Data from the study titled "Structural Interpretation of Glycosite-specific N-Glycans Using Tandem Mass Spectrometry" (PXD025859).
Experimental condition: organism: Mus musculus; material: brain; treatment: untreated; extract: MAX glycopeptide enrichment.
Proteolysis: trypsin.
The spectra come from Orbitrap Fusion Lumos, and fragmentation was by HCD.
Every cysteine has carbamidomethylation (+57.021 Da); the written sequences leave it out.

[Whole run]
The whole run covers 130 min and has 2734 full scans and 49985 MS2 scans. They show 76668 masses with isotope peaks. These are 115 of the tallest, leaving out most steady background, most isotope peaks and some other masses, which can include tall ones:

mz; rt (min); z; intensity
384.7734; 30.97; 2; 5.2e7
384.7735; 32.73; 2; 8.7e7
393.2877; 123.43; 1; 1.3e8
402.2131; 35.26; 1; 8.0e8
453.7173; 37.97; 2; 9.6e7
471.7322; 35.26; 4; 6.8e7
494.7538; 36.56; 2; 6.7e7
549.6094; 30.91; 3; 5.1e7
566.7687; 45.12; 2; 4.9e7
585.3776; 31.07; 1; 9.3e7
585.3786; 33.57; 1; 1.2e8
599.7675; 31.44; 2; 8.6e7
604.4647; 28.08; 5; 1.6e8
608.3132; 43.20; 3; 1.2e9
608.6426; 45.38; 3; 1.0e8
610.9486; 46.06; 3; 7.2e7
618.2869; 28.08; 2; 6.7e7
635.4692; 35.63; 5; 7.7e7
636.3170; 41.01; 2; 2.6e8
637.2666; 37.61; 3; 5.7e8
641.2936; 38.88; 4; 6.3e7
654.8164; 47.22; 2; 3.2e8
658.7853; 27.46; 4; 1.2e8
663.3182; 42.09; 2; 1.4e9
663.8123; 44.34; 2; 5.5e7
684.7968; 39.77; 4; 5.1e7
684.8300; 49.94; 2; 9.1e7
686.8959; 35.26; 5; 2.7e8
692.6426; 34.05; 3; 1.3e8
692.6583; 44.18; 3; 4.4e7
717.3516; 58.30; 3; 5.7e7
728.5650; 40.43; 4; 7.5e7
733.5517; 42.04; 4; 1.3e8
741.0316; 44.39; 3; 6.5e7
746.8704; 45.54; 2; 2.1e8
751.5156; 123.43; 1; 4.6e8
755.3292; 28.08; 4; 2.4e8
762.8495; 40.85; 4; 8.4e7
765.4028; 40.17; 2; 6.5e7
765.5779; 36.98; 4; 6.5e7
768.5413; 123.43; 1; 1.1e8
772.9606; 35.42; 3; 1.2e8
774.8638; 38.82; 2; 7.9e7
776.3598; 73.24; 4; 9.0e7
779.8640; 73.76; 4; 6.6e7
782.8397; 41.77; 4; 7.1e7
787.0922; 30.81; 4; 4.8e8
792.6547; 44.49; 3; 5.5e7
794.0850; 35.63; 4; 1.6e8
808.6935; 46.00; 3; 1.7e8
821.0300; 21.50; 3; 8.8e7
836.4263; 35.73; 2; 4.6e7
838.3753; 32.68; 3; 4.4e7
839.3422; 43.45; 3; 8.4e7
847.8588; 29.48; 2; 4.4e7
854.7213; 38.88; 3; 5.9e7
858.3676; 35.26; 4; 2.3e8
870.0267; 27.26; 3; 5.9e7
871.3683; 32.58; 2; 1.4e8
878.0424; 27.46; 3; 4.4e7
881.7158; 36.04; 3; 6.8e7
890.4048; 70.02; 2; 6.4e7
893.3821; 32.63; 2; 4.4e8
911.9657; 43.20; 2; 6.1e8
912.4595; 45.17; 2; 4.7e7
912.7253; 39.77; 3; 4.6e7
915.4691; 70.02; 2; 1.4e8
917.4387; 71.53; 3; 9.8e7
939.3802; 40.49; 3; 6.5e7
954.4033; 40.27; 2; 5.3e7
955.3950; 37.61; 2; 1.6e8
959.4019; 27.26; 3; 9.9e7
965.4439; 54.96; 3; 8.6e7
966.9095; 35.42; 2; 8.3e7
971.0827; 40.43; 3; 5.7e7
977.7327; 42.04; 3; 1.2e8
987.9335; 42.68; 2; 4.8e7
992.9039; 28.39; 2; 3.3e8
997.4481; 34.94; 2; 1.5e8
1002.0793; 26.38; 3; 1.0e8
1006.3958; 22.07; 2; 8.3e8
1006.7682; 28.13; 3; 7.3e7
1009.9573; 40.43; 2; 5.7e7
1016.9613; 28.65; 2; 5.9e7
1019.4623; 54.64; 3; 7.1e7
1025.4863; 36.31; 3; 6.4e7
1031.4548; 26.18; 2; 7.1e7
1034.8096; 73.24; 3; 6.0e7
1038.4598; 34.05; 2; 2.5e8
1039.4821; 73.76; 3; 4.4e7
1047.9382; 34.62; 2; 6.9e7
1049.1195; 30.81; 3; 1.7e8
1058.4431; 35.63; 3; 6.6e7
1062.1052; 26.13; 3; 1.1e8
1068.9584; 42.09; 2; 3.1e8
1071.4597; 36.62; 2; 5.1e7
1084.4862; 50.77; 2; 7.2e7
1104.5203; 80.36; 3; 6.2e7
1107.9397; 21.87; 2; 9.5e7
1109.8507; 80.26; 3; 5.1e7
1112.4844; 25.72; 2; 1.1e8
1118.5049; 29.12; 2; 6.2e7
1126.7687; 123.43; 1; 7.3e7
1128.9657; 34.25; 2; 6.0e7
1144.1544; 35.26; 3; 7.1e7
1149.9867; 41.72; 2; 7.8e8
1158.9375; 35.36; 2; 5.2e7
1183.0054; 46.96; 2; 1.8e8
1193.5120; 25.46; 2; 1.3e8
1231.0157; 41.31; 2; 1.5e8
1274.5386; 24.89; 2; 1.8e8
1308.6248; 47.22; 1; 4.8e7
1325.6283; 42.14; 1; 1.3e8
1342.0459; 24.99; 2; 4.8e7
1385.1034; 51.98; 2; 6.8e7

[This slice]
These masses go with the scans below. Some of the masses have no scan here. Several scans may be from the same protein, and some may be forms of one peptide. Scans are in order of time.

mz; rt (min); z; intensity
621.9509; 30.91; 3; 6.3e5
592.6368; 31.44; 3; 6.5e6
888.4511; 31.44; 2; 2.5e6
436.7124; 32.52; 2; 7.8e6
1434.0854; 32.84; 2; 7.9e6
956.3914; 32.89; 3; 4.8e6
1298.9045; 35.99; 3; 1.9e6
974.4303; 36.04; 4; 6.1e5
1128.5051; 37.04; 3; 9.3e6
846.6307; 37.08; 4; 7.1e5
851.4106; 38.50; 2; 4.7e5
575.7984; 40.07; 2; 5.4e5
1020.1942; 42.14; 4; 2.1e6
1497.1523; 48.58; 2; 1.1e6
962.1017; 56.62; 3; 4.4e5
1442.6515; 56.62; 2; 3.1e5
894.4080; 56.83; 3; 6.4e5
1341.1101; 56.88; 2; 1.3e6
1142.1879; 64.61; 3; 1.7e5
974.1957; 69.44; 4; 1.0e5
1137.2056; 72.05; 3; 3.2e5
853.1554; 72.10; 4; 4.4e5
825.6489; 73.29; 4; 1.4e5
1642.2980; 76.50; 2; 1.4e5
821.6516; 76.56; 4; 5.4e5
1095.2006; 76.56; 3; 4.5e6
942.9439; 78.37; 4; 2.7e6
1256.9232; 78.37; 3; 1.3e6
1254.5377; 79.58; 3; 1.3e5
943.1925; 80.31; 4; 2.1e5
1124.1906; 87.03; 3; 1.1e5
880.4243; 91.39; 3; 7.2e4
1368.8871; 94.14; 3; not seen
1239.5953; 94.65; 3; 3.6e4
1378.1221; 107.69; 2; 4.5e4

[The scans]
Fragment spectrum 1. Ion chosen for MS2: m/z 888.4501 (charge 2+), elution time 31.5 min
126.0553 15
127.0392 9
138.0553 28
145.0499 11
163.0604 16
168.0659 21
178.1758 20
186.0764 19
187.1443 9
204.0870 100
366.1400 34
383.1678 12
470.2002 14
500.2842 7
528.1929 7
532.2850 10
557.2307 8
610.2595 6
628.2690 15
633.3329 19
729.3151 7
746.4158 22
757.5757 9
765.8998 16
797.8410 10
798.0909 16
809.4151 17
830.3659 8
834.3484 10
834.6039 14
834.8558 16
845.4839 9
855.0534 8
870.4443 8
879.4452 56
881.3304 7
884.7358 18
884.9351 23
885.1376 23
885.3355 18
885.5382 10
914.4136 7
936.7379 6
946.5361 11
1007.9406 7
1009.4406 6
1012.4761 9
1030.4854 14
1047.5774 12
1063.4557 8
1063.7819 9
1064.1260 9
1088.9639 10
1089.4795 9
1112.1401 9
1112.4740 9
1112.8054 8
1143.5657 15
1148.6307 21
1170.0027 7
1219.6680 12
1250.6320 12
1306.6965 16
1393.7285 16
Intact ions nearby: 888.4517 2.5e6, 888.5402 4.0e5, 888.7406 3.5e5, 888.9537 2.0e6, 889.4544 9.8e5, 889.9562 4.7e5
Ion assignments:
- y4, 532.2850
- y5, 633.3329
- y6, 746.4158
- y7, 845.4839
- y8, 946.5361
- y9, 1047.5774
- y10, 1148.6307
- y11, 1219.6680
- y12, 1306.6965
- y13, 1393.7285
- y14²⁺, 765.8998
- y15²⁺, 809.4151
- b4, 383.1678
- b5, 470.2002
- b6, 557.2307
- b7, 628.2690
- b8, 729.3151
- b9, 830.3659
- b11, 1030.4854
- b12, 1143.5657
- b7-H2O, 610.2595
- b11-H2O, 1012.4761
- precursor-H2O²⁺, 879.4452
Top candidate: SASHSSATTTVLTTQQR
P(correct): 0.99
Alternative assignments: -

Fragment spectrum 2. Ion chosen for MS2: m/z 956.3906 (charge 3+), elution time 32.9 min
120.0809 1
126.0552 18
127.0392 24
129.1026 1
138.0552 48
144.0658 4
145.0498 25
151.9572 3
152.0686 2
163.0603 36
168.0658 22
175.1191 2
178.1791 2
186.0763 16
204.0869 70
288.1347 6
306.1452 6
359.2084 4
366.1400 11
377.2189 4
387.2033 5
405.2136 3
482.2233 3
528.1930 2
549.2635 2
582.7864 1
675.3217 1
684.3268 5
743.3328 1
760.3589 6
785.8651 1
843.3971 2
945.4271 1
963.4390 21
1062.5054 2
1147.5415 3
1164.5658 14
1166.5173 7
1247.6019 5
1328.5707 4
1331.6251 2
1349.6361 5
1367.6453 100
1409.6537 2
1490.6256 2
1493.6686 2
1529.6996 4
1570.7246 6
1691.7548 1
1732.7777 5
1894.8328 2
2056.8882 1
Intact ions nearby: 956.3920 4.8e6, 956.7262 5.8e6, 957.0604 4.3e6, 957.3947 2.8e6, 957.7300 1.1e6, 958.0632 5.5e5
Ion assignments:
- y1, 175.1191
- y5, 549.2635
- b3, 306.1452
- b4, 405.2136
- b8, 760.3589
- b3-H2O, 288.1347
- b4-H2O, 387.2033
- b8-NH3, 743.3328
- b9-H2O, 843.3971
- a4, 377.2189
- HexNAc fragment oxonium, 138.0552
- HexNAc fragment oxonium, 144.0658
- HexNAc-2H2O oxonium, 168.0658
- HexNAc-H2O oxonium, 186.0763
- HexNAc oxonium, 204.0869
- HexHexNAc oxonium, 366.1400
- Hex2HexNAc oxonium, 528.1930
- Y0²⁺, 582.7864
- Y1²⁺, 684.3268
- Y2²⁺, 785.8651
- Y0, 1164.5658
- Y1, 1367.6453
- Y2, 1570.7246
- Y3, 1732.7777
- Y4, 1894.8328
- Y5, 2056.8882
- Imm-F, 120.0809
Top candidate: FGTVPN(HexNAc2Hex8)GSTER
P(correct): 0.90
Alternative assignments: -

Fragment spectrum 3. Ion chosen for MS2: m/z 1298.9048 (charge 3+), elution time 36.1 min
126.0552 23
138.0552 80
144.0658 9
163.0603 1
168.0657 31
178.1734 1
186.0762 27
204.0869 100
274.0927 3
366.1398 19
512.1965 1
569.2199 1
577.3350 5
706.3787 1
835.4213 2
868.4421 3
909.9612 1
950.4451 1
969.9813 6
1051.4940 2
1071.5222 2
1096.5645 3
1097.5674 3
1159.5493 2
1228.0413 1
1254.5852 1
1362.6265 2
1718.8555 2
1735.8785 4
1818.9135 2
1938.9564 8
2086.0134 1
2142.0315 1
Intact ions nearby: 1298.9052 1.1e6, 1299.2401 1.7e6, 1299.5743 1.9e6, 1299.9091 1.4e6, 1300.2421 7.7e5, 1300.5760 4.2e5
Ion assignments:
- y5, 577.3350
- y6, 706.3787
- y7, 835.4213
- y8, 950.4451
- y9, 1051.4940
- b10, 1159.5493
- HexNAc fragment oxonium, 138.0552
- HexNAc fragment oxonium, 144.0658
- HexNAc-2H2O oxonium, 168.0657
- HexNAc-H2O oxonium, 186.0762
- HexNAc oxonium, 204.0869
- HexHexNAc oxonium, 366.1398
- HexHexNAcFuc oxonium, 512.1965
- Y0²⁺, 868.4421
- Y1²⁺, 969.9813
- Y2²⁺, 1071.5222
- Y0, 1735.8785
- Y1, 1938.9564
- Y2, 2142.0315
Top candidate: IISENKTDEEPGYIK, glycosylated (about 2159 Da of glycan, composition uncertain)
P(correct): 0.90
Alternative assignments: -

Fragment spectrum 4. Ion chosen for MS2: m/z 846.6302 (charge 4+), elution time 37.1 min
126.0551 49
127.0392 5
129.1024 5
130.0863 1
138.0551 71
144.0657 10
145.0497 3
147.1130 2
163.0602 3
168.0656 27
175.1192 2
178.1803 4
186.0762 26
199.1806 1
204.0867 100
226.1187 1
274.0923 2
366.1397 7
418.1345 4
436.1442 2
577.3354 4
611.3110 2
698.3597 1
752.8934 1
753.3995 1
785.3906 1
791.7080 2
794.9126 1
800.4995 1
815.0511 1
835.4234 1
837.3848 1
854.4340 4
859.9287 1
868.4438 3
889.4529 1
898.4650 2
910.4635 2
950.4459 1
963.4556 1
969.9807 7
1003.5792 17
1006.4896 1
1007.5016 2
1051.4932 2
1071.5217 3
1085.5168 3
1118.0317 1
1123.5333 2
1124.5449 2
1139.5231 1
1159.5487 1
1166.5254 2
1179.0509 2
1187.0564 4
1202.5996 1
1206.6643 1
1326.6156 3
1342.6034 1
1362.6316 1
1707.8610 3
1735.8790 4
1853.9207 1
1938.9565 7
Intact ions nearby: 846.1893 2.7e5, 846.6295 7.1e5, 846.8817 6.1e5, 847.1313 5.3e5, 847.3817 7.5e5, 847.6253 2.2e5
Ion assignments:
- y1, 147.1130
- y5, 577.3354
- y7, 835.4234
- y8, 950.4459
- y9, 1051.4932
- b10, 1159.5487
- y1-H2O, 129.1024
- y1-NH3, 130.0863
- a2, 199.1806
- HexNAc fragment oxonium, 138.0551
- HexNAc fragment oxonium, 144.0657
- HexNAc-2H2O oxonium, 168.0656
- HexNAc-H2O oxonium, 186.0762
- HexNAc oxonium, 204.0867
- HexHexNAc oxonium, 366.1397
- Y0²⁺, 868.4438
- Y1²⁺, 969.9807
- Y2²⁺, 1071.5217
- Y0, 1735.8790
- Y1, 1938.9565
Top candidate: IISENKTDEEPGYIK carrying about 1648 Da of N-glycan of unsettled composition
P(correct): 0.90
Alternative assignments: -

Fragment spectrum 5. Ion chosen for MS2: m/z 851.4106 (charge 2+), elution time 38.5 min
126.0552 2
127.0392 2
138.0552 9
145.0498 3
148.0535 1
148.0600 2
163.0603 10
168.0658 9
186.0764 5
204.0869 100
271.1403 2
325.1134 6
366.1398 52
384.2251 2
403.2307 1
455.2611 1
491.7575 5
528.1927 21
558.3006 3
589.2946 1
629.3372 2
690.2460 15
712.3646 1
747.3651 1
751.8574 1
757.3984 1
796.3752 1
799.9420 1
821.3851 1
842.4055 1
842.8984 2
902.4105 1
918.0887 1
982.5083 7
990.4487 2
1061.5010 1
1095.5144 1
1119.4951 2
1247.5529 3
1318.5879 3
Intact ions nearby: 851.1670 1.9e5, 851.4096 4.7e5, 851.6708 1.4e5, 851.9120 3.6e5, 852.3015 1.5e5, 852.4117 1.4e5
Ion assignments:
- y3, 403.2307
- y5, 589.2946
- y7, 747.3651
- y9, 990.4487
- y10, 1119.4951
- y11, 1247.5529
- y12, 1318.5879
- y14²⁺, 751.8574
- b3, 271.1403
- b4, 384.2251
- b5, 455.2611
- b7, 712.3646
- b11-H2O, 1095.5144
- precursor-H2O²⁺, 842.4055
- precursor-NH3²⁺, 842.8984
Top candidate: AQALAQEDQSAGEVER
P(correct): 0.90
Alternative assignments: -

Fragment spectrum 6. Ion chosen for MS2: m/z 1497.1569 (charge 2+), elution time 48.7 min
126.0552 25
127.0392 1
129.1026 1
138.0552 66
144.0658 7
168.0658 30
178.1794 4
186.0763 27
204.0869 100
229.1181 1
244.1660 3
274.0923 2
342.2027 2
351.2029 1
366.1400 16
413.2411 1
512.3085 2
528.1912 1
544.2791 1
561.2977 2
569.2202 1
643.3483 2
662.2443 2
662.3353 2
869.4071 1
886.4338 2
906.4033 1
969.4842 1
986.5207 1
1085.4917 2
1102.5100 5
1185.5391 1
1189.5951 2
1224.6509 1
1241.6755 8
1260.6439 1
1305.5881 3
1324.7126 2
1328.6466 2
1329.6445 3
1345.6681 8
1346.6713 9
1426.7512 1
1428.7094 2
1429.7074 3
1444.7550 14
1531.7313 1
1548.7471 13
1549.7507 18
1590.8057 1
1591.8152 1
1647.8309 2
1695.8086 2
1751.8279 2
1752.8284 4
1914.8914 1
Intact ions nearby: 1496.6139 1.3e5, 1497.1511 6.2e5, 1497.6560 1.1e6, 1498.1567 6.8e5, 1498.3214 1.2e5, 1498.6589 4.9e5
Ion assignments:
- y2, 244.1660
- b2, 229.1181
- b3, 342.2027
- b5, 512.3085
- b6, 643.3483
- b8, 886.4338
- b10, 1102.5100
- y1-H2O, 129.1026
- b8-NH3, 869.4071
- b10-NH3, 1085.4917
- HexNAc fragment oxonium, 138.0552
- HexNAc fragment oxonium, 144.0658
- HexNAc-2H2O oxonium, 168.0658
- HexNAc-H2O oxonium, 186.0763
- HexNAc oxonium, 204.0869
- HexHexNAc oxonium, 366.1400
- Hex2HexNAc oxonium, 528.1912
- Y0, 1345.6681
- Y1, 1548.7471
- Y2, 1751.8279
- internal ELVA, 413.2411
- Y0 M+1, 1346.6713
- Y1 M+1, 1549.7507
- Y2 M+1, 1752.8284
Top candidate: VELVAMNETDPK carrying about 1648 Da of N-glycan of unsettled composition
P(correct): 0.90
Alternative assignments: -

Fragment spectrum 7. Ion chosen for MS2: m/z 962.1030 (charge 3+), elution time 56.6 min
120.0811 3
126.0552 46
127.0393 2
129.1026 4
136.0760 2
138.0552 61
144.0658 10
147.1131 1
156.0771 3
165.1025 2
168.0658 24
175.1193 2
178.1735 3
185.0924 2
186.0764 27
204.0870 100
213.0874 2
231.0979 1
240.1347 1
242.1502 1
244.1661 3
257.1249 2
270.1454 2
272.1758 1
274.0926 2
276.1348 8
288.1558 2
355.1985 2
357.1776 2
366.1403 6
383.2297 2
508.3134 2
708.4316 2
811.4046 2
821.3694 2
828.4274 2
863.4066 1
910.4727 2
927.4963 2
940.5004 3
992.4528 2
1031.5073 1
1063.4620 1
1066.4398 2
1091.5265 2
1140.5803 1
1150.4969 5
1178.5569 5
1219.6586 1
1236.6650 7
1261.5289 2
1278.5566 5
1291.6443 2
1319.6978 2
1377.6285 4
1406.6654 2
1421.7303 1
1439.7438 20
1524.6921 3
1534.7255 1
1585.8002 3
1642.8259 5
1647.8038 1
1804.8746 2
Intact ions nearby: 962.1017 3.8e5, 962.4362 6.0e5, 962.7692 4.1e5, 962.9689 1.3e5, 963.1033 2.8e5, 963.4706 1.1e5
Ion assignments:
- y1, 147.1131
- y4, 508.3134
- y6, 708.4316
- b7, 828.4274
- b8, 927.4963
- y1-H2O, 129.1026
- b7-NH3, 811.4046
- b8-NH3, 910.4727
- a2, 272.1758
- HexNAc fragment oxonium, 138.0552
- HexNAc fragment oxonium, 144.0658
- HexNAc-2H2O oxonium, 168.0658
- HexNAc-H2O oxonium, 186.0764
- HexNAc oxonium, 204.0870
- HexHexNAc oxonium, 366.1403
- Y0, 1236.6650
- Y1, 1439.7438
- Y1+Fuc, 1585.8002
- Y2, 1642.8259
- Y3, 1804.8746
- Imm-Y, 136.0760
Top candidate: WIN(HexNAc5Hex3Fuc1)DTVVVYK
P(correct): 0.90
Alternative assignments: -

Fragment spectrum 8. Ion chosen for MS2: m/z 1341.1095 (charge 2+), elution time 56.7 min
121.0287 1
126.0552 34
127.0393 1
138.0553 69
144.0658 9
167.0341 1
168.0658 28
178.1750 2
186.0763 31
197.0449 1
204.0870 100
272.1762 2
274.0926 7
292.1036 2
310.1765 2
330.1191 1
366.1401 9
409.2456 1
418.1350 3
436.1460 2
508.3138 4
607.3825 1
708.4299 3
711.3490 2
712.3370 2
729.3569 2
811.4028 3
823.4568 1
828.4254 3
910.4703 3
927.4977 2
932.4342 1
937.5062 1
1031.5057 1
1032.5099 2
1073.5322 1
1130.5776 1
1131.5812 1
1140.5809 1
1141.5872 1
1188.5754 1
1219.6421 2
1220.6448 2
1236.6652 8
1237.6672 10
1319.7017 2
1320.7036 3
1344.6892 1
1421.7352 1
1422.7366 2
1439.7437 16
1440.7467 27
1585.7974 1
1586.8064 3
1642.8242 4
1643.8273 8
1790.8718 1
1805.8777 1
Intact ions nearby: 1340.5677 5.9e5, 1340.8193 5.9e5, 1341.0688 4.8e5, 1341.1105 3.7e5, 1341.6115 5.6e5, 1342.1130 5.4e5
Ion assignments:
- y2, 310.1765
- y3, 409.2456
- y4, 508.3138
- y5, 607.3825
- y6, 708.4299
- y7, 823.4568
- y8, 937.5062
- b6, 729.3569
- b7, 828.4254
- b8, 927.4977
- b6-H2O, 711.3490
- b6-NH3, 712.3370
- b7-NH3, 811.4028
- b8-NH3, 910.4703
- b9-NH3, 1073.5322
- a2, 272.1762
- HexNAc fragment oxonium, 138.0553
- HexNAc fragment oxonium, 144.0658
- HexNAc-2H2O oxonium, 168.0658
- HexNAc-H2O oxonium, 186.0763
- HexNAc oxonium, 204.0870
- HexHexNAc oxonium, 366.1401
- Y0, 1236.6652
- Y1, 1439.7437
- Y1+Fuc, 1585.7974
- Y2, 1642.8242
- Y0 M+1, 1237.6672
- Y1 M+1, 1440.7467
Top candidate: WINDTVVVYK with an N-glycan of about 1445 Da, composition not settled
P(correct): 0.90
Alternative assignments: -

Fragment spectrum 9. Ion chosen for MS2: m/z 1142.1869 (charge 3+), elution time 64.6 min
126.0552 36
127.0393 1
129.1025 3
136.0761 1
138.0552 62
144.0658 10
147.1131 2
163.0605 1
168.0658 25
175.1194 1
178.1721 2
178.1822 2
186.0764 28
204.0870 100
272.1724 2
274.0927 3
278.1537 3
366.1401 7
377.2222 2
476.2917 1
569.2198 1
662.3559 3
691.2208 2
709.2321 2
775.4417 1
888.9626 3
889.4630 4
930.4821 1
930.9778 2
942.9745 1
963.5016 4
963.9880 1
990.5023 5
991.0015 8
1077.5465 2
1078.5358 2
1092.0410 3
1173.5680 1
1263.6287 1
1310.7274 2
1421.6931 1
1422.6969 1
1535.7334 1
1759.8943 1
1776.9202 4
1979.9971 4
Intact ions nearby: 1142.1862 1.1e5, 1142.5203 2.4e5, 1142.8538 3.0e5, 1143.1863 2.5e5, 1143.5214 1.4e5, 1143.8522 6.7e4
Ion assignments:
- y1, 147.1131
- y2, 278.1537
- y3, 377.2222
- y4, 476.2917
- y6, 662.3559
- y7, 775.4417
- y9, 963.5016
- y10, 1077.5465
- y11, 1263.6287
- y13, 1421.6931
- y14, 1535.7334
- y1-H2O, 129.1025
- HexNAc fragment oxonium, 138.0552
- HexNAc fragment oxonium, 144.0658
- HexNAc-2H2O oxonium, 168.0658
- HexNAc-H2O oxonium, 186.0764
- HexNAc oxonium, 204.0870
- HexHexNAc oxonium, 366.1401
- Y0²⁺, 888.9626
- Y1²⁺, 990.5023
- Y2²⁺, 1092.0410
- Y0, 1776.9202
- Y1, 1979.9971
- Y0²⁺ M+1, 889.4630
- Y1²⁺ M+1, 991.0015
- y13 M+1, 1422.6969
Top candidate: KINGTWNGMIGEVVMK, glycosylated (about 1648 Da of glycan, composition uncertain)
P(correct): 0.90
Alternative assignments: -

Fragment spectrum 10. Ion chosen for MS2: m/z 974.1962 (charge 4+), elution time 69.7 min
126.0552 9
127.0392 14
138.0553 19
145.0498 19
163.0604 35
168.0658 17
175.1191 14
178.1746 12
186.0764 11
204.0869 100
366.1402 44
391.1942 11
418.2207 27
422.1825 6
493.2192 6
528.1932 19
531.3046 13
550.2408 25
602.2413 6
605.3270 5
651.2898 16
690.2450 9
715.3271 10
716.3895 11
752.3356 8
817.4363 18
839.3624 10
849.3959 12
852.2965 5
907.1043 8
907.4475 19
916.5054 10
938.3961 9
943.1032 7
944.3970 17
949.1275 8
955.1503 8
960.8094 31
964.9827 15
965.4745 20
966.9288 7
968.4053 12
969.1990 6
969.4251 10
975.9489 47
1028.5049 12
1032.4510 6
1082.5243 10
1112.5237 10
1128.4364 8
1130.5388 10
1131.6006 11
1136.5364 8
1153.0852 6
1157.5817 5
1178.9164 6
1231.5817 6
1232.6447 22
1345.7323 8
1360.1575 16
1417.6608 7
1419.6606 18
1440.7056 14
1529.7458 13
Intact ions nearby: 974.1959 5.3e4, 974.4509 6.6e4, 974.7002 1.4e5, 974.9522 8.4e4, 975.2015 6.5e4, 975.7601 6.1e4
Ion assignments:
- y1, 175.1191
- y3, 422.1825
- y4, 493.2192
- y5, 550.2408
- y6, 651.2898
- y7, 752.3356
- y8, 839.3624
- y9, 968.4053
- y10, 1128.4364
- HexNAc fragment oxonium, 138.0553
- HexNAc-2H2O oxonium, 168.0658
- HexNAc-H2O oxonium, 186.0764
- HexNAc oxonium, 204.0869
- HexHexNAc oxonium, 366.1402
- Hex2HexNAc oxonium, 528.1932
- Y1³⁺, 960.8094
- Y2³⁺, 1028.5049
- Y3³⁺, 1082.5243
- Y4³⁺, 1136.5364
- Y1²⁺, 1440.7056
Top candidate: WLNRPQN(HexNAc2Hex5)ISILTLCESTTGACSR
P(correct): 0.90
Alternative assignments: -

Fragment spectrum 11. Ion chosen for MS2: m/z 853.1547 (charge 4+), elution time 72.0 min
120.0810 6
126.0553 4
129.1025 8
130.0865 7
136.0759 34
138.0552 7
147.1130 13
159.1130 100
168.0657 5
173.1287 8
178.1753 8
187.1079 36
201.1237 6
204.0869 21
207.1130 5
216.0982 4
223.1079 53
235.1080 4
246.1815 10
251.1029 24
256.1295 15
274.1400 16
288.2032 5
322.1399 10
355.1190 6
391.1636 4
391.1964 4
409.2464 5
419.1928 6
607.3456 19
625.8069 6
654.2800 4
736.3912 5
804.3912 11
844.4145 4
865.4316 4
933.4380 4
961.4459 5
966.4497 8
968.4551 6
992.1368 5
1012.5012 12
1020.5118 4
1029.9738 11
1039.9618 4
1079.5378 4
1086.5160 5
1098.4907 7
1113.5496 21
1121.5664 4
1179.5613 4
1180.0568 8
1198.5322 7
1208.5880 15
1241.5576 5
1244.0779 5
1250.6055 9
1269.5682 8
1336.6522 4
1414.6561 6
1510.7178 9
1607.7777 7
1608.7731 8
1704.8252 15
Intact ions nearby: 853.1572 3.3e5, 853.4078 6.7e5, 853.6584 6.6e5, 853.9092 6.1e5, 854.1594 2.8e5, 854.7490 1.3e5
Ion assignments:
- y1, 147.1130
- y2, 246.1815
- y3, 409.2464
- y5, 607.3456
- y6, 736.3912
- y7, 865.4316
- y8, 1012.5012
- y9, 1113.5496
- y10, 1250.6055
- y10²⁺, 625.8069
- y12, 1510.7178
- y13, 1607.7777
- y13²⁺, 804.3912
- y14, 1704.8252
- y16²⁺, 961.4459
- y17²⁺, 1029.9738
- y18²⁺, 1086.5160
- y19²⁺, 1179.5613
- y20²⁺, 1244.0779
- b2, 187.1079
- b3, 274.1400
- y1-H2O, 129.1025
- y1-NH3, 130.0865
- b3-H2O, 256.1295
- b4-H2O, 419.1928
- a2, 159.1130
- internal YA-CO, 207.1130
- internal TN, 216.0982
- internal SY-CO, 223.1079
- internal YA, 235.1080
- internal SY, 251.1029
- internal SYA, 322.1399
- internal HGC, 355.1190
- Imm-F, 120.0810
- Imm-Y, 136.0759
- y19²⁺ M+1, 1180.0568
- y13 M+1, 1608.7731
Top candidate: SVSYASTNLEWLHGCPPPYHTFEEPTYVK
P(correct): 0.99
Alternative assignments: -

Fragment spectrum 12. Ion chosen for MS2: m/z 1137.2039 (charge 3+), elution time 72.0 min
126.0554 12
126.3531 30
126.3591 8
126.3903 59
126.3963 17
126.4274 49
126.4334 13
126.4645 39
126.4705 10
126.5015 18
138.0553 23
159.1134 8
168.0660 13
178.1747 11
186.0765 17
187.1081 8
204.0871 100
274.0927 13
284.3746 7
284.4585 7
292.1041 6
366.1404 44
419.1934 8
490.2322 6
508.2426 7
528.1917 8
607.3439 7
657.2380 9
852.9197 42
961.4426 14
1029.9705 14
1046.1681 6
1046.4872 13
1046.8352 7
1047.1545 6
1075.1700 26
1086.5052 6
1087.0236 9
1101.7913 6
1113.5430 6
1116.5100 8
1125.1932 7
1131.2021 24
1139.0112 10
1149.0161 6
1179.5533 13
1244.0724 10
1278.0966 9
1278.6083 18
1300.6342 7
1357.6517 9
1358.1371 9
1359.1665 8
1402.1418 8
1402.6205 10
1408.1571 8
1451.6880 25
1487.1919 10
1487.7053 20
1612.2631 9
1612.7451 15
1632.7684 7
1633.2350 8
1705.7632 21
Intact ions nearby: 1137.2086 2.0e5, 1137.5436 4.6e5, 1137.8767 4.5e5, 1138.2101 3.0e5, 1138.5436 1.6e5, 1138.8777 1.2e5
The same neutral mass as scan 11, at another charge and at about the same time. Shared peaks include that scan's b2, y5, y9, y16²⁺, y17²⁺, y18²⁺, y19²⁺ and y20²⁺.
Ion assignments:
- y5, 607.3439
- y9, 1113.5430
- y14²⁺, 852.9197
- y16²⁺, 961.4426
- y17²⁺, 1029.9705
- y18²⁺, 1086.5052
- y19²⁺, 1179.5533
- y20²⁺, 1244.0724
- y21²⁺, 1300.6342
- y22²⁺, 1357.6517
- y23²⁺, 1408.1571
- y24²⁺, 1451.6880
- y25²⁺, 1487.1919
- y27²⁺, 1612.2631
- y27³⁺, 1075.1700
- b2, 187.1081
- b5, 508.2426
- b15, 1705.7632
- b20²⁺, 1149.0161
- b24²⁺, 1402.1418
- b4-H2O, 419.1934
- b5-H2O, 490.2322
- a2, 159.1134
- precursor-H2O³⁺, 1131.2021
- y25²⁺ M+1, 1487.7053
Top candidate: SVSYASTNLEWLHGCPPPYHTFEEPTYVK
P(correct): 0.99
Alternative assignments: -

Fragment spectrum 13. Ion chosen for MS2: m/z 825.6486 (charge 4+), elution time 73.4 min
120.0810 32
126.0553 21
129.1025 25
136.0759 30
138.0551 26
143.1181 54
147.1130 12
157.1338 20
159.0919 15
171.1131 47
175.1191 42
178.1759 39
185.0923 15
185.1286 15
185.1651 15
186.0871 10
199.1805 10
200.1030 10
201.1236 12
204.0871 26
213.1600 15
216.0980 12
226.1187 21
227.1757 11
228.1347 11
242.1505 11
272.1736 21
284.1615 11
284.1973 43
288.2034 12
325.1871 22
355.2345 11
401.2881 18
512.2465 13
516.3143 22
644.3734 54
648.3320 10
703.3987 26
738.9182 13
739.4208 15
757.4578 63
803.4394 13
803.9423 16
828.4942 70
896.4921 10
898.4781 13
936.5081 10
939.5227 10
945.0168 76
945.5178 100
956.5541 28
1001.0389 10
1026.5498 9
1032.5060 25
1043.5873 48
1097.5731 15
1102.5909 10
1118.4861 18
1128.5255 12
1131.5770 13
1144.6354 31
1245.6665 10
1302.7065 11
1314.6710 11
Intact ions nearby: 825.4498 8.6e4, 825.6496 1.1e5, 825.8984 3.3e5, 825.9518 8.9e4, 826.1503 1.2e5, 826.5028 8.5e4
Ion assignments:
- y1, 175.1191
- y2, 288.2034
- y3, 401.2881
- y4, 516.3143
- y5, 644.3734
- y6, 757.4578
- y7, 828.4942
- y8, 956.5541
- y9, 1043.5873
- y10, 1144.6354
- y12, 1302.7065
- b2, 171.1131
- b3, 284.1973
- b4, 355.2345
- y8-NH3, 939.5227
- y9-NH3, 1026.5498
- a2, 143.1181
- internal IGG, 228.1347
Top candidate: AVLASM(ox)DNENMHTPDIGGQGTTSQAIQDIIR
P(correct): 0.50
Alternative assignments: AVLASMDNENM(ox)HTPDIGGQGTTSQAIQDIIR - 0.45
The fragments leave the site open.

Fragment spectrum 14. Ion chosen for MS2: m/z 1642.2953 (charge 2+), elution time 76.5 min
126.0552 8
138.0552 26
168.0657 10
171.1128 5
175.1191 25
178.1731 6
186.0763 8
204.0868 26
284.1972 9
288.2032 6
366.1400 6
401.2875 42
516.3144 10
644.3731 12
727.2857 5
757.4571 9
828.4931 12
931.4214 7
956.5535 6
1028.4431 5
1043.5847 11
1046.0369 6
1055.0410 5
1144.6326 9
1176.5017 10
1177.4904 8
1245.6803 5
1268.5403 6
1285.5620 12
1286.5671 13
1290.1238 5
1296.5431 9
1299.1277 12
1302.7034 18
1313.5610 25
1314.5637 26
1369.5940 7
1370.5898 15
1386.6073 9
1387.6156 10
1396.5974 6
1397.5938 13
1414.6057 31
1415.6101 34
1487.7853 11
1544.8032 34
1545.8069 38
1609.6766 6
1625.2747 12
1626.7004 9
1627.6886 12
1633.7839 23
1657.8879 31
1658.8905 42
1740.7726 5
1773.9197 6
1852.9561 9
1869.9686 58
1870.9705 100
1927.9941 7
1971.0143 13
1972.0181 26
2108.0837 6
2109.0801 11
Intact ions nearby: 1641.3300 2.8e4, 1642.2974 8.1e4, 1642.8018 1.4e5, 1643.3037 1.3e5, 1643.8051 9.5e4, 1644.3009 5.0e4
Ion assignments:
- y1, 175.1191
- y2, 288.2032
- y3, 401.2875
- y4, 516.3144
- y5, 644.3731
- y6, 757.4571
- y7, 828.4931
- y8, 956.5535
- y9, 1043.5847
- y10, 1144.6326
- y11, 1245.6803
- y12, 1302.7034
- y14, 1487.7853
- y15, 1544.8032
- y16, 1657.8879
- y18, 1869.9686
- y19, 1971.0143
- y20, 2108.0837
- b2, 171.1128
- b3, 284.1972
- b9, 931.4214
- b11, 1176.5017
- b12, 1313.5610
- b13, 1414.6057
- b15, 1626.7004
- y18-NH3, 1852.9561
- y20-NH3²⁺, 1046.0369
- y24-NH3²⁺, 1290.1238
- b10-NH3, 1028.4431
- b12-NH3, 1296.5431
- b13-H2O, 1396.5974
- b13-NH3, 1397.5938
- b15-NH3, 1609.6766
- a12, 1285.5620
- a13, 1386.6073
- precursor-NH3²⁺, 1633.7839
- a12 M+1, 1286.5671
- b12 M+1, 1314.5637
- a13 M+1, 1387.6156
- b13 M+1, 1415.6101
- y15 M+1, 1545.8069
- y16 M+1, 1658.8905
- y18 M+1, 1870.9705
- y19 M+1, 1972.0181
- y20 M+1, 2109.0801
Top candidate: AVLASMDNENMHTPDIGGQGTTSQAIQDIIR
P(correct): 0.99
Alternative assignments: -

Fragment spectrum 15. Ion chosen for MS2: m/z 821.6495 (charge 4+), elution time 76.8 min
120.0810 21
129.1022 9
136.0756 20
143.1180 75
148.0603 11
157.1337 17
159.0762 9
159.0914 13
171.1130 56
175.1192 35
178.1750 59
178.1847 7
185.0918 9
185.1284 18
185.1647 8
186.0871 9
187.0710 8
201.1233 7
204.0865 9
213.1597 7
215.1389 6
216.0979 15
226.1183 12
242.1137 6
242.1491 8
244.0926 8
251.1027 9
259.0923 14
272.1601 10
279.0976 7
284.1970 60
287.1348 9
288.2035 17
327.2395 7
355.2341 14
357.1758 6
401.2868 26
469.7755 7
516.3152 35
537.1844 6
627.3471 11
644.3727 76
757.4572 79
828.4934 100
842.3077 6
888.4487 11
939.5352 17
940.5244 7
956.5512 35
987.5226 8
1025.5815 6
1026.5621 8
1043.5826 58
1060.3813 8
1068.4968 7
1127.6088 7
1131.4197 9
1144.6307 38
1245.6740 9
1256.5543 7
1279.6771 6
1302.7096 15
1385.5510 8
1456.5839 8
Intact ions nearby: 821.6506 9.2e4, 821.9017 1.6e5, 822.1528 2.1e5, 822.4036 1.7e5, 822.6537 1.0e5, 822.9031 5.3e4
Same neutral mass as scan 14, in a different charge state and at about the same time. Recurring here: that scan's y5, y6, y7, y8, y9, y10, y11 and y12.
Ion assignments:
- y1, 175.1192
- y2, 288.2035
- y3, 401.2868
- y4, 516.3152
- y5, 644.3727
- y6, 757.4572
- y7, 828.4934
- y8, 956.5512
- y9, 1043.5826
- y10, 1144.6307
- y11, 1245.6740
- y12, 1302.7096
- b2, 171.1130
- b3, 284.1970
- b4, 355.2341
- y5-NH3, 627.3471
- y8-H2O²⁺, 469.7755
- y9-H2O, 1025.5815
- y9-NH3, 1026.5621
- y10-NH3, 1127.6088
- a2, 143.1180
- a4, 327.2395
- internal LA-CO, 157.1337
- internal AS, 159.0762
- internal LA, 185.1284
- internal VL-CO, 185.1647
- internal GQ, 186.0871
- internal VL, 213.1597
- internal SQ, 216.0979
- internal IQ, 242.1491
- internal NE, 244.0926
- internal LAS, 272.1601
- internal QGT, 287.1348
- internal IQD, 357.1758
Top candidate: AVLASMDNENMHTPDIGGQGTTSQAIQDIIR
P(correct): 0.99
Alternative assignments: -

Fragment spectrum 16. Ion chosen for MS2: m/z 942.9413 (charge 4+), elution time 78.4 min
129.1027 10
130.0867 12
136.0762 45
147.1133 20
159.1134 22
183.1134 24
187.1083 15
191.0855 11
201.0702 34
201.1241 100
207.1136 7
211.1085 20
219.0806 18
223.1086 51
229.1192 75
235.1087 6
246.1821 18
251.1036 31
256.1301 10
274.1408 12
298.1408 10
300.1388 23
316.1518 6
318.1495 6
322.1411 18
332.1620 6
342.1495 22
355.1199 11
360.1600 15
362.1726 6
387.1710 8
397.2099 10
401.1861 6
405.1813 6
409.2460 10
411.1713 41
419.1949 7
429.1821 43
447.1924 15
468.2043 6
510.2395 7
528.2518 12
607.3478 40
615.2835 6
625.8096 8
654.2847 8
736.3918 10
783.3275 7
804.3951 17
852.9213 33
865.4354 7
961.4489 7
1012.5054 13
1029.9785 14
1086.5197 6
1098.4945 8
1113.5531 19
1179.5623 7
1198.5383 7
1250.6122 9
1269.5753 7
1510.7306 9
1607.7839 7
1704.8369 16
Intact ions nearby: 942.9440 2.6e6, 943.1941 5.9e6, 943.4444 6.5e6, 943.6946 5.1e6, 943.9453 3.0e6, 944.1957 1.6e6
Against scan 12, the neutral mass is about 359.15 Da heavier. The peaks in common include that scan's y5, y9, y14²⁺, y16²⁺, y17²⁺, y18²⁺ and y19²⁺.
Ion assignments:
- y1, 147.1133
- y2, 246.1821
- y3, 409.2460
- y5, 607.3478
- y6, 736.3918
- y7, 865.4354
- y8, 1012.5054
- y9, 1113.5531
- y10, 1250.6122
- y10²⁺, 625.8096
- y12, 1510.7306
- y13, 1607.7839
- y13²⁺, 804.3951
- y14, 1704.8369
- y14²⁺, 852.9213
- y16²⁺, 961.4489
- y17²⁺, 1029.9785
- y18²⁺, 1086.5197
- y19²⁺, 1179.5623
- b2, 229.1192
- b3, 360.1600
- b4, 447.1924
- y1-H2O, 129.1027
- y1-NH3, 130.0867
- b2-H2O, 211.1085
- b3-H2O, 342.1495
- b4-H2O, 429.1821
- b5-H2O, 528.2518
- b6-H2O, 615.2835
- a2, 201.1241
- a3, 332.1620
- a4, 419.1949
- internal SV-CO, 159.1134
- internal SV, 187.1083
- internal MS-CO, 191.0855
- internal MS-H2O, 201.0702
- internal YA-CO, 207.1136
- internal MS, 219.0806
- internal SY-CO, 223.1086
- internal YA, 235.1087
- internal SY, 251.1036
- internal SVS-H2O, 256.1301
- internal SVS, 274.1408
- internal VMS-H2O, 300.1388
- internal VMS, 318.1495
- internal SYA, 322.1411
- internal HGC, 355.1199
- internal PTY, 362.1726
- internal MSVS, 405.1813
- internal LHGC, 468.2043
- Imm-Y, 136.0762
Top candidate: EVMSVSYASTNLEWLHGCPPPYHTFEEPTYVK
P(correct): 0.99
Alternative assignments: -

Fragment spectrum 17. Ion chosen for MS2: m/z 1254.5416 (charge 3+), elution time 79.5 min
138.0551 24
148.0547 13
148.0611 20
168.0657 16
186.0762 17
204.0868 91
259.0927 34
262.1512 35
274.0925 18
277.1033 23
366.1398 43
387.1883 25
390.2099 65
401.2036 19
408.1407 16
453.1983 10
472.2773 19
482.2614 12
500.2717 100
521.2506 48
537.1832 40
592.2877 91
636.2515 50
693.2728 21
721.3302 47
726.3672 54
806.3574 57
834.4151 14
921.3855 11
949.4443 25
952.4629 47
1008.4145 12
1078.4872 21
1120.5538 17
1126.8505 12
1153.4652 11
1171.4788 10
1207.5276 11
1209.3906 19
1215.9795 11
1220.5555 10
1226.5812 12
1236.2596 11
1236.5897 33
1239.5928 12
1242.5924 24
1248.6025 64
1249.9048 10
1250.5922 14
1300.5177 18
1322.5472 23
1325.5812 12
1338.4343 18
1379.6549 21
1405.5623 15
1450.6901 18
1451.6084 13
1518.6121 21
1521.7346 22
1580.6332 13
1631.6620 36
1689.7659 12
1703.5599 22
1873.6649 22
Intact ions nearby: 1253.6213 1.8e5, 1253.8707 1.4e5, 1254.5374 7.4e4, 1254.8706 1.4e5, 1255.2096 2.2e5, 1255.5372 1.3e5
Ion assignments:
- y2, 262.1512
- y3, 390.2099
- y4, 521.2506
- y5, 592.2877
- y6, 721.3302
- y7, 834.4151
- y8, 949.4443
- y9, 1078.4872
- y10, 1207.5276
- y11, 1322.5472
- y12, 1451.6084
- y13, 1580.6332
- y26²⁺, 1405.5623
- y28²⁺, 1518.6121
- y30²⁺, 1631.6620
- b4, 387.1883
- b5, 500.2717
- b7, 726.3672
- b9, 952.4629
- b11, 1120.5538
- b13, 1248.6025
- b14, 1379.6549
- b15, 1450.6901
- b16, 1521.7346
- b5-H2O, 482.2614
- a5, 472.2773
- internal EE, 259.0927
- internal TDAL, 401.2036
- internal PEPE, 453.1983
Top candidate: VTDALPEPEPAGAMAASEEGEEEEDEEDLEAMQSR
P(correct): 0.99
Alternative assignments: -

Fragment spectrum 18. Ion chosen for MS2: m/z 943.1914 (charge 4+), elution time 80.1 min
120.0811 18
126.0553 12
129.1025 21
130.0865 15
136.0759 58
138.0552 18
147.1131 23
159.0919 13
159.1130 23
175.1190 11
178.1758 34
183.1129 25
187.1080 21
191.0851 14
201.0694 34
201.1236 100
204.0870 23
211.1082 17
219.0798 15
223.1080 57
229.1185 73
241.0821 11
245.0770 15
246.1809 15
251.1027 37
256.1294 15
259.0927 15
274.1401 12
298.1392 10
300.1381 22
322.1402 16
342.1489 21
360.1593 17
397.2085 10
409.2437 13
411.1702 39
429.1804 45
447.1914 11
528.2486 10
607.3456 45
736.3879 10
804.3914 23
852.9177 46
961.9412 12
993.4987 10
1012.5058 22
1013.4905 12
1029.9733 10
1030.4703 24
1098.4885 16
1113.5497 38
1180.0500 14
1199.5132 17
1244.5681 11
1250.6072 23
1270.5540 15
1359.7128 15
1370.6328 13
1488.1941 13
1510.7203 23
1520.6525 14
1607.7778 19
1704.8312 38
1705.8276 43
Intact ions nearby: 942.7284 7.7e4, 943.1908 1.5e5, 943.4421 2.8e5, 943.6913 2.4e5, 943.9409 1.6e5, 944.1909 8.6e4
Ion assignments: no assignments
Top candidate: no confident match

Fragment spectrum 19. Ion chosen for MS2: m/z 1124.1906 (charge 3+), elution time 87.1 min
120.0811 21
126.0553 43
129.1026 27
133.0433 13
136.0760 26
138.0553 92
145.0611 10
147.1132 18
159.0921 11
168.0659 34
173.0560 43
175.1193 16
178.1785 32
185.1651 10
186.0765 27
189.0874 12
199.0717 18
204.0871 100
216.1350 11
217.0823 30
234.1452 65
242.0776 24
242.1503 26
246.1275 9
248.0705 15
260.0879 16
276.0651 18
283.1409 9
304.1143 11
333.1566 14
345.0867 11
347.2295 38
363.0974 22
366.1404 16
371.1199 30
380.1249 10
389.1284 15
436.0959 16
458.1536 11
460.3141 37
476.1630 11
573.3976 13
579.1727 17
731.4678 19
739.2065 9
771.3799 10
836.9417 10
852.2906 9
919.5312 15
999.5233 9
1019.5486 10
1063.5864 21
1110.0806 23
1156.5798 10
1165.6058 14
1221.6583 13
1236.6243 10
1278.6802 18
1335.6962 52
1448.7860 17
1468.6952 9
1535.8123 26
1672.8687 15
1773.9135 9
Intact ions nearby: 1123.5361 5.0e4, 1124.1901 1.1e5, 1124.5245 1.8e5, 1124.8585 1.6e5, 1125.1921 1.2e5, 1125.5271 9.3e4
Ion assignments:
- y1, 147.1132
- y2, 234.1452
- y3, 347.2295
- y4, 460.3141
- y5, 573.3976
- y7, 731.4678
- y9, 919.5312
- y1-H2O, 129.1026
- y2-H2O, 216.1350
- Imm-F, 120.0811
- Imm-C(cam), 133.0433
Top candidate: EAKSCDCLQ(deam)GFQ(deam)LTHSLGGGTDSGMGTLLISK
P(correct): 0.15
Alternative assignments: EAKSCDCLQ(deam)GFQLTHSLGGGTDSGMGTLLISK via the M+1 peak - 0.10; EAKSCDCLQGFQ(deam)LTHSLGGGTDSGMGTLLISK via the M+1 peak - 0.10
The extra dalton could be deamidation or an isotope peak.

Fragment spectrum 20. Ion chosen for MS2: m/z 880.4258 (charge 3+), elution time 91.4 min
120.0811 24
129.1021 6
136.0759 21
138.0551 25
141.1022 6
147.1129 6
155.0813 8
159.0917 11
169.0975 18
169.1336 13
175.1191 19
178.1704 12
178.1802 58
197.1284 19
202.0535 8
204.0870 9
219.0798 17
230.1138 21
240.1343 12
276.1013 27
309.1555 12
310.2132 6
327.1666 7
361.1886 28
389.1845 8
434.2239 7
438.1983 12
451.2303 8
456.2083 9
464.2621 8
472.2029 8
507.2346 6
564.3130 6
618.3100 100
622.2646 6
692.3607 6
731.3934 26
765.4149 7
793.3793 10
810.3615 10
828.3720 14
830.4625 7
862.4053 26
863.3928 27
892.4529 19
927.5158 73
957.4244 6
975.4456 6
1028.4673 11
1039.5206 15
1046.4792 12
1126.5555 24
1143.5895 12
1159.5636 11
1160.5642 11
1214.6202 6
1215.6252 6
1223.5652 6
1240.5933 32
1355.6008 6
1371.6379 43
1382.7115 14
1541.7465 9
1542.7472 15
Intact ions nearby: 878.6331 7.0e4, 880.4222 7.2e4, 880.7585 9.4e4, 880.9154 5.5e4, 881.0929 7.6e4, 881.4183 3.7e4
Ion assignments:
- y1, 147.1129
- y4, 434.2239
- y6, 618.3100
- y7, 731.3934
- y8, 830.4625
- y9, 927.5158
- y9²⁺, 464.2621
- y11, 1143.5895
- y12, 1214.6202
- y14, 1382.7115
- y1-H2O, 129.1021
- y11-NH3, 1126.5555
- b9-H3PO4, 828.3720
- b10-H3PO4, 975.4456
- b11-H3PO4, 1046.4792
- b12-H3PO4, 1159.5636
- internal AAS, 230.1138
- internal PAA, 240.1343
- internal PVI, 310.2132
- internal PAAS, 327.1666
- internal PAASE, 456.2083
- internal PSSAE, 472.2029
- Imm-F, 120.0811
- b12-H3PO4 M+1, 1160.5642
- y12 M+1, 1215.6252
Top candidate: GSGS(ph)VDETLFALPAASEPVIPSSAEK
P(correct): 0.40
Alternative assignments: GSGSVDET(ph)LFALPAASEPVIPSSAEK - 0.25; GS(ph)GSVDETLFALPAASEPVIPSSAEK - 0.25
The fragments leave the site open.

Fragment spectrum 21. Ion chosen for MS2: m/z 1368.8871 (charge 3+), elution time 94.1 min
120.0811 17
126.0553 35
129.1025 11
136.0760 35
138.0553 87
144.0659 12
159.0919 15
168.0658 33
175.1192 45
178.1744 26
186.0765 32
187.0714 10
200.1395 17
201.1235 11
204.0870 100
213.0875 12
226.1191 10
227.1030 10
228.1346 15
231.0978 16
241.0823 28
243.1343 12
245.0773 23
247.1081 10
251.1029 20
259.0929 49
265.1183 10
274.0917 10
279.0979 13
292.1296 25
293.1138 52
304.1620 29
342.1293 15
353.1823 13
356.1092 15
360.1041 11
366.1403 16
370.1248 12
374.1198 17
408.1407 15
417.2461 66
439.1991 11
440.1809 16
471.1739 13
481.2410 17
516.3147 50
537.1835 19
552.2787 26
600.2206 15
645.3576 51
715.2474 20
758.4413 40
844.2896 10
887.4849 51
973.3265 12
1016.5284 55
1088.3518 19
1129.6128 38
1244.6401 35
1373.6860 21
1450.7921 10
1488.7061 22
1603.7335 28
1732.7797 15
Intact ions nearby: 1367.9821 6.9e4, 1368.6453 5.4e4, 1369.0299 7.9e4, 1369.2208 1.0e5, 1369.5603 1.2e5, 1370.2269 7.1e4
Ion assignments:
- y1, 175.1192
- y2, 304.1620
- y3, 417.2461
- y4, 516.3147
- y5, 645.3576
- y6, 758.4413
- y7, 887.4849
- y8, 1016.5284
- y9, 1129.6128
- y10, 1244.6401
- y11, 1373.6860
- y12, 1488.7061
- y13, 1603.7335
- y14, 1732.7797
- b2, 292.1296
- b3, 439.1991
- internal PED, 342.1293
- internal EDE-H2O, 356.1092
- internal EDD, 360.1041
- internal EDE, 374.1198
- internal EPED, 471.1739
- internal PEDEED, 715.2474
- Imm-F, 120.0811
- Imm-Y, 136.0760
Top candidate: YQFVTEPEDEEDEEDEEEEEDDEDLEELEVLER via the M+1 peak
P(correct): 0.40
Alternative assignments: YQ(deam)FVTEPEDEEDEEDEEEEEDDEDLEELEVLER - 0.40
The extra dalton could be deamidation or an isotope peak.

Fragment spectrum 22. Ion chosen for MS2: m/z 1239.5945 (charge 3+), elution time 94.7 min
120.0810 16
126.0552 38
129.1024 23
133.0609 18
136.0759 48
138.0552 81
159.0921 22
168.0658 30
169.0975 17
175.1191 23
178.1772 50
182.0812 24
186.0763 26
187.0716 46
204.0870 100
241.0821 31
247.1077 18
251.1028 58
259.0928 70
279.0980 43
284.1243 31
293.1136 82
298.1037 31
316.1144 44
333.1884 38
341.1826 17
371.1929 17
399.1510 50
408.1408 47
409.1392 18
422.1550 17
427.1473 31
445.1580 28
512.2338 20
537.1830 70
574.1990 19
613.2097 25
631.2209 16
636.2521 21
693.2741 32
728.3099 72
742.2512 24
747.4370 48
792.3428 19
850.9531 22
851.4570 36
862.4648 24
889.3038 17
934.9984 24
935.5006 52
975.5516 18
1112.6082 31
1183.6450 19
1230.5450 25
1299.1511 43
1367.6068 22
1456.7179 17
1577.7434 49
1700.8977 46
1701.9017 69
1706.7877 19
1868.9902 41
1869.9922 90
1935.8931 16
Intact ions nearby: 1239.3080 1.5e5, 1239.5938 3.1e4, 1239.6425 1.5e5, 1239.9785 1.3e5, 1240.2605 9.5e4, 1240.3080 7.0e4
Ion assignments:
- y1, 175.1191
- y3, 333.1884
- y11, 1230.5450
- y12, 1367.6068
- y14, 1577.7434
- y15, 1706.7877
- b2-H2O, 169.0975
- Imm-F, 120.0810
Top candidate: VSSCTAAEGSFTSLTGLLEVEPLHFTCVSTSDGTR
P(correct): 0.60
Alternative assignments: -
Likely also present: GSITSVQAIYVPADDLTDPAPATTFAHLDATTVLSR, 3+, precursor 1238.98. Ions: y7 747.4370, y8 862.4648, y9 975.5516, y10 1112.6082, y11 1183.6450, y16 1700.8977, y18 1868.9902

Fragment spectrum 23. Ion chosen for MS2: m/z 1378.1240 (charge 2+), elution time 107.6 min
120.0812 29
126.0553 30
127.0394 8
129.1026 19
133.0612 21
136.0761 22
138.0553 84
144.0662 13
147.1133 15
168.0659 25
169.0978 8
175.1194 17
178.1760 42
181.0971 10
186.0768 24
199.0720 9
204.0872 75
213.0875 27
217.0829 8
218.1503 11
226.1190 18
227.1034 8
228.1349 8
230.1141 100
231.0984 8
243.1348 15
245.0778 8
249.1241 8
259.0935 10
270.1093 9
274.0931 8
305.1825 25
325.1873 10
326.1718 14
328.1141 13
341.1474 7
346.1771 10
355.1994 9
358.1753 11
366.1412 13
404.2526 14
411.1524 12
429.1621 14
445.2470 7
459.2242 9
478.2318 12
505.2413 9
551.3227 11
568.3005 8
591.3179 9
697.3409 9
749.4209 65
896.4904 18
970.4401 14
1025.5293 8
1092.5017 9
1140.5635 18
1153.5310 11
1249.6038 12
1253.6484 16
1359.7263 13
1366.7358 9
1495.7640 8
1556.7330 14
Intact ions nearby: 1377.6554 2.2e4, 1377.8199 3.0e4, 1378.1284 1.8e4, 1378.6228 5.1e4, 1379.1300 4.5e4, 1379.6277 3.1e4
Ion assignments:
- y1, 147.1133
- y2, 218.1503
- y3, 305.1825
- y4, 404.2526
- y5, 551.3227
- y7, 749.4209
- y8, 896.4904
- y9, 1025.5293
- y10, 1140.5635
- y11, 1253.6484
- y12, 1366.7358
- y13, 1495.7640
- b2, 217.0829
- y1-H2O, 129.1026
- b2-H2O, 199.0720
- b3-H2O, 328.1141
- b4-H2O, 429.1621
- internal FPT, 346.1771
- internal PTFV, 445.2470
- Imm-F, 120.0812
Top candidate: ESETFSDSS(ph)PIEIIDEFPTFVSAK
P(correct): 0.70
Alternative assignments: ESETFSDS(ph)SPIEIIDEFPTFVSAK - 0.15; ESETFS(ph)DSSPIEIIDEFPTFVSAK - 0.05
The fragments leave the site open.

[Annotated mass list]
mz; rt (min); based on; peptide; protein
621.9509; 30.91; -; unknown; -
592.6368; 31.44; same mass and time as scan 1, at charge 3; SASHSSATTTVLTTQQR; Birc6
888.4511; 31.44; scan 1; SASHSSATTTVLTTQQR; Birc6
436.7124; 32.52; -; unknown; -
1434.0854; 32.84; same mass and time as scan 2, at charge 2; FGTVPN(HexNAc2Hex8)GSTER; Grin2b (or a close relative)
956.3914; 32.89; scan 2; FGTVPN(HexNAc2Hex8)GSTER; Grin2b (or a close relative)
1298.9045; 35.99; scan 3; IISENKTDEEPGYIK carrying about 2159 Da of N-glycan of unsettled composition; Grin2b
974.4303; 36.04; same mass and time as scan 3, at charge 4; IISENKTDEEPGYIK carrying about 2159 Da of N-glycan of unsettled composition; Grin2b
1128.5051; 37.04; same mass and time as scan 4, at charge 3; IISENKTDEEPGYIK, glycosylated (about 1648 Da of glycan, composition uncertain); Grin2b
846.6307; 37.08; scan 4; IISENKTDEEPGYIK plus an N-glycan near 1648 Da; its composition is open; Grin2b
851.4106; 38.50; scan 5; AQALAQEDQSAGEVER; Sptbn2
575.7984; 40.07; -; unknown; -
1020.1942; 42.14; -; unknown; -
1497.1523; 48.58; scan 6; VELVAMNETDPK, glycosylated (about 1648 Da of glycan, composition uncertain); Grin2b
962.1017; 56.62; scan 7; WIN(HexNAc5Hex3Fuc1)DTVVVYK; Dpp10
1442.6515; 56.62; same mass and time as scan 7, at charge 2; WIN(HexNAc5Hex3Fuc1)DTVVVYK; Dpp10
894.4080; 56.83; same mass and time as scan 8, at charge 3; WINDTVVVYK, glycosylated (about 1445 Da of glycan, composition uncertain); Dpp10
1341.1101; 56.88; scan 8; WINDTVVVYK with an N-glycan of about 1445 Da, composition not settled; Dpp10
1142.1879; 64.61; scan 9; KINGTWNGMIGEVVMK carrying about 1648 Da of N-glycan of unsettled composition; Grin2b
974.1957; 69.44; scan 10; WLNRPQN(HexNAc2Hex5)ISILTLCESTTGACSR; Dpp10
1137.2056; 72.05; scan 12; SVSYASTNLEWLHGCPPPYHTFEEPTYVK; Mtco1
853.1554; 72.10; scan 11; SVSYASTNLEWLHGCPPPYHTFEEPTYVK; Mtco1
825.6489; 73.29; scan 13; AVLASM(ox)DNENMHTPDIGGQGTTSQAIQDIIR (site uncertain); Idh3g
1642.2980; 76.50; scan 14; AVLASMDNENMHTPDIGGQGTTSQAIQDIIR; Idh3g
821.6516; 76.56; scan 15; AVLASMDNENMHTPDIGGQGTTSQAIQDIIR; Idh3g
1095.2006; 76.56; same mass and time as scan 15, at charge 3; AVLASMDNENMHTPDIGGQGTTSQAIQDIIR; Idh3g
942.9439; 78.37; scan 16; EVMSVSYASTNLEWLHGCPPPYHTFEEPTYVK; Mtco1
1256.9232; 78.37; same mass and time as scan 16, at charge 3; EVMSVSYASTNLEWLHGCPPPYHTFEEPTYVK; Mtco1
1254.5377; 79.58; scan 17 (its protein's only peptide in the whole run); VTDALPEPEPAGAMAASEEGEEEEDEEDLEAMQSR; Chmp3 (rests on one peptide)
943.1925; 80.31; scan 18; unknown; -
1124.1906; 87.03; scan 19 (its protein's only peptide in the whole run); EAKSCDCLQ(deam)GFQ(deam)LTHSLGGGTDSGMGTLLISK (only a guess); Tubulin beta chain (A0ABI0NQK9), if the peptide is right (rests on one peptide)
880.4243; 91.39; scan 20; GSGS(ph)VDETLFALPAASEPVIPSSAEK (site uncertain); Rtn4
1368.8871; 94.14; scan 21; YQFVTEPEDEEDEEDEEEEEDDEDLEELEVLER via the M+1 peak (only a guess); Rtn4, if the peptide is right
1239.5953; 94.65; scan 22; VSSCTAAEGSFTSLTGLLEVEPLHFTCVSTSDGTR (uncertain); Birc6, if the peptide is right
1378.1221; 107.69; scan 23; ESETFSDSS(ph)PIEIIDEFPTFVSAK (site uncertain); Rtn4

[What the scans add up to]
- Scans 2, 3, 4, 6 and 9: 4 peptides of Glutamate receptor ionotropic, NMDA 2B (Grin2b, Q01097). These scans cover residues 68-79, 440-454, 489-504 and 683-693 of its 1482 residues. 1 of the peptides could also come from a close relative.
- Scans 7, 8 and 10: 2 peptides of Inactive dipeptidyl peptidase 10 (Dpp10, Q6NXK7). These scans cover residues 89-98 and 337-359 of its 797 residues.
- Scans 11, 12 and 16: 2 peptides of Cytochrome c oxidase subunit 1 (Mtco1, P00397). These scans cover residues 481-512 of its 514 residues.
- Scans 20 and 23: 2 peptides of Reticulon-4 (Rtn4, Q99P72). These scans cover residues 164-189 and 831-854 of its 1162 residues. Scan 21 may belong here too.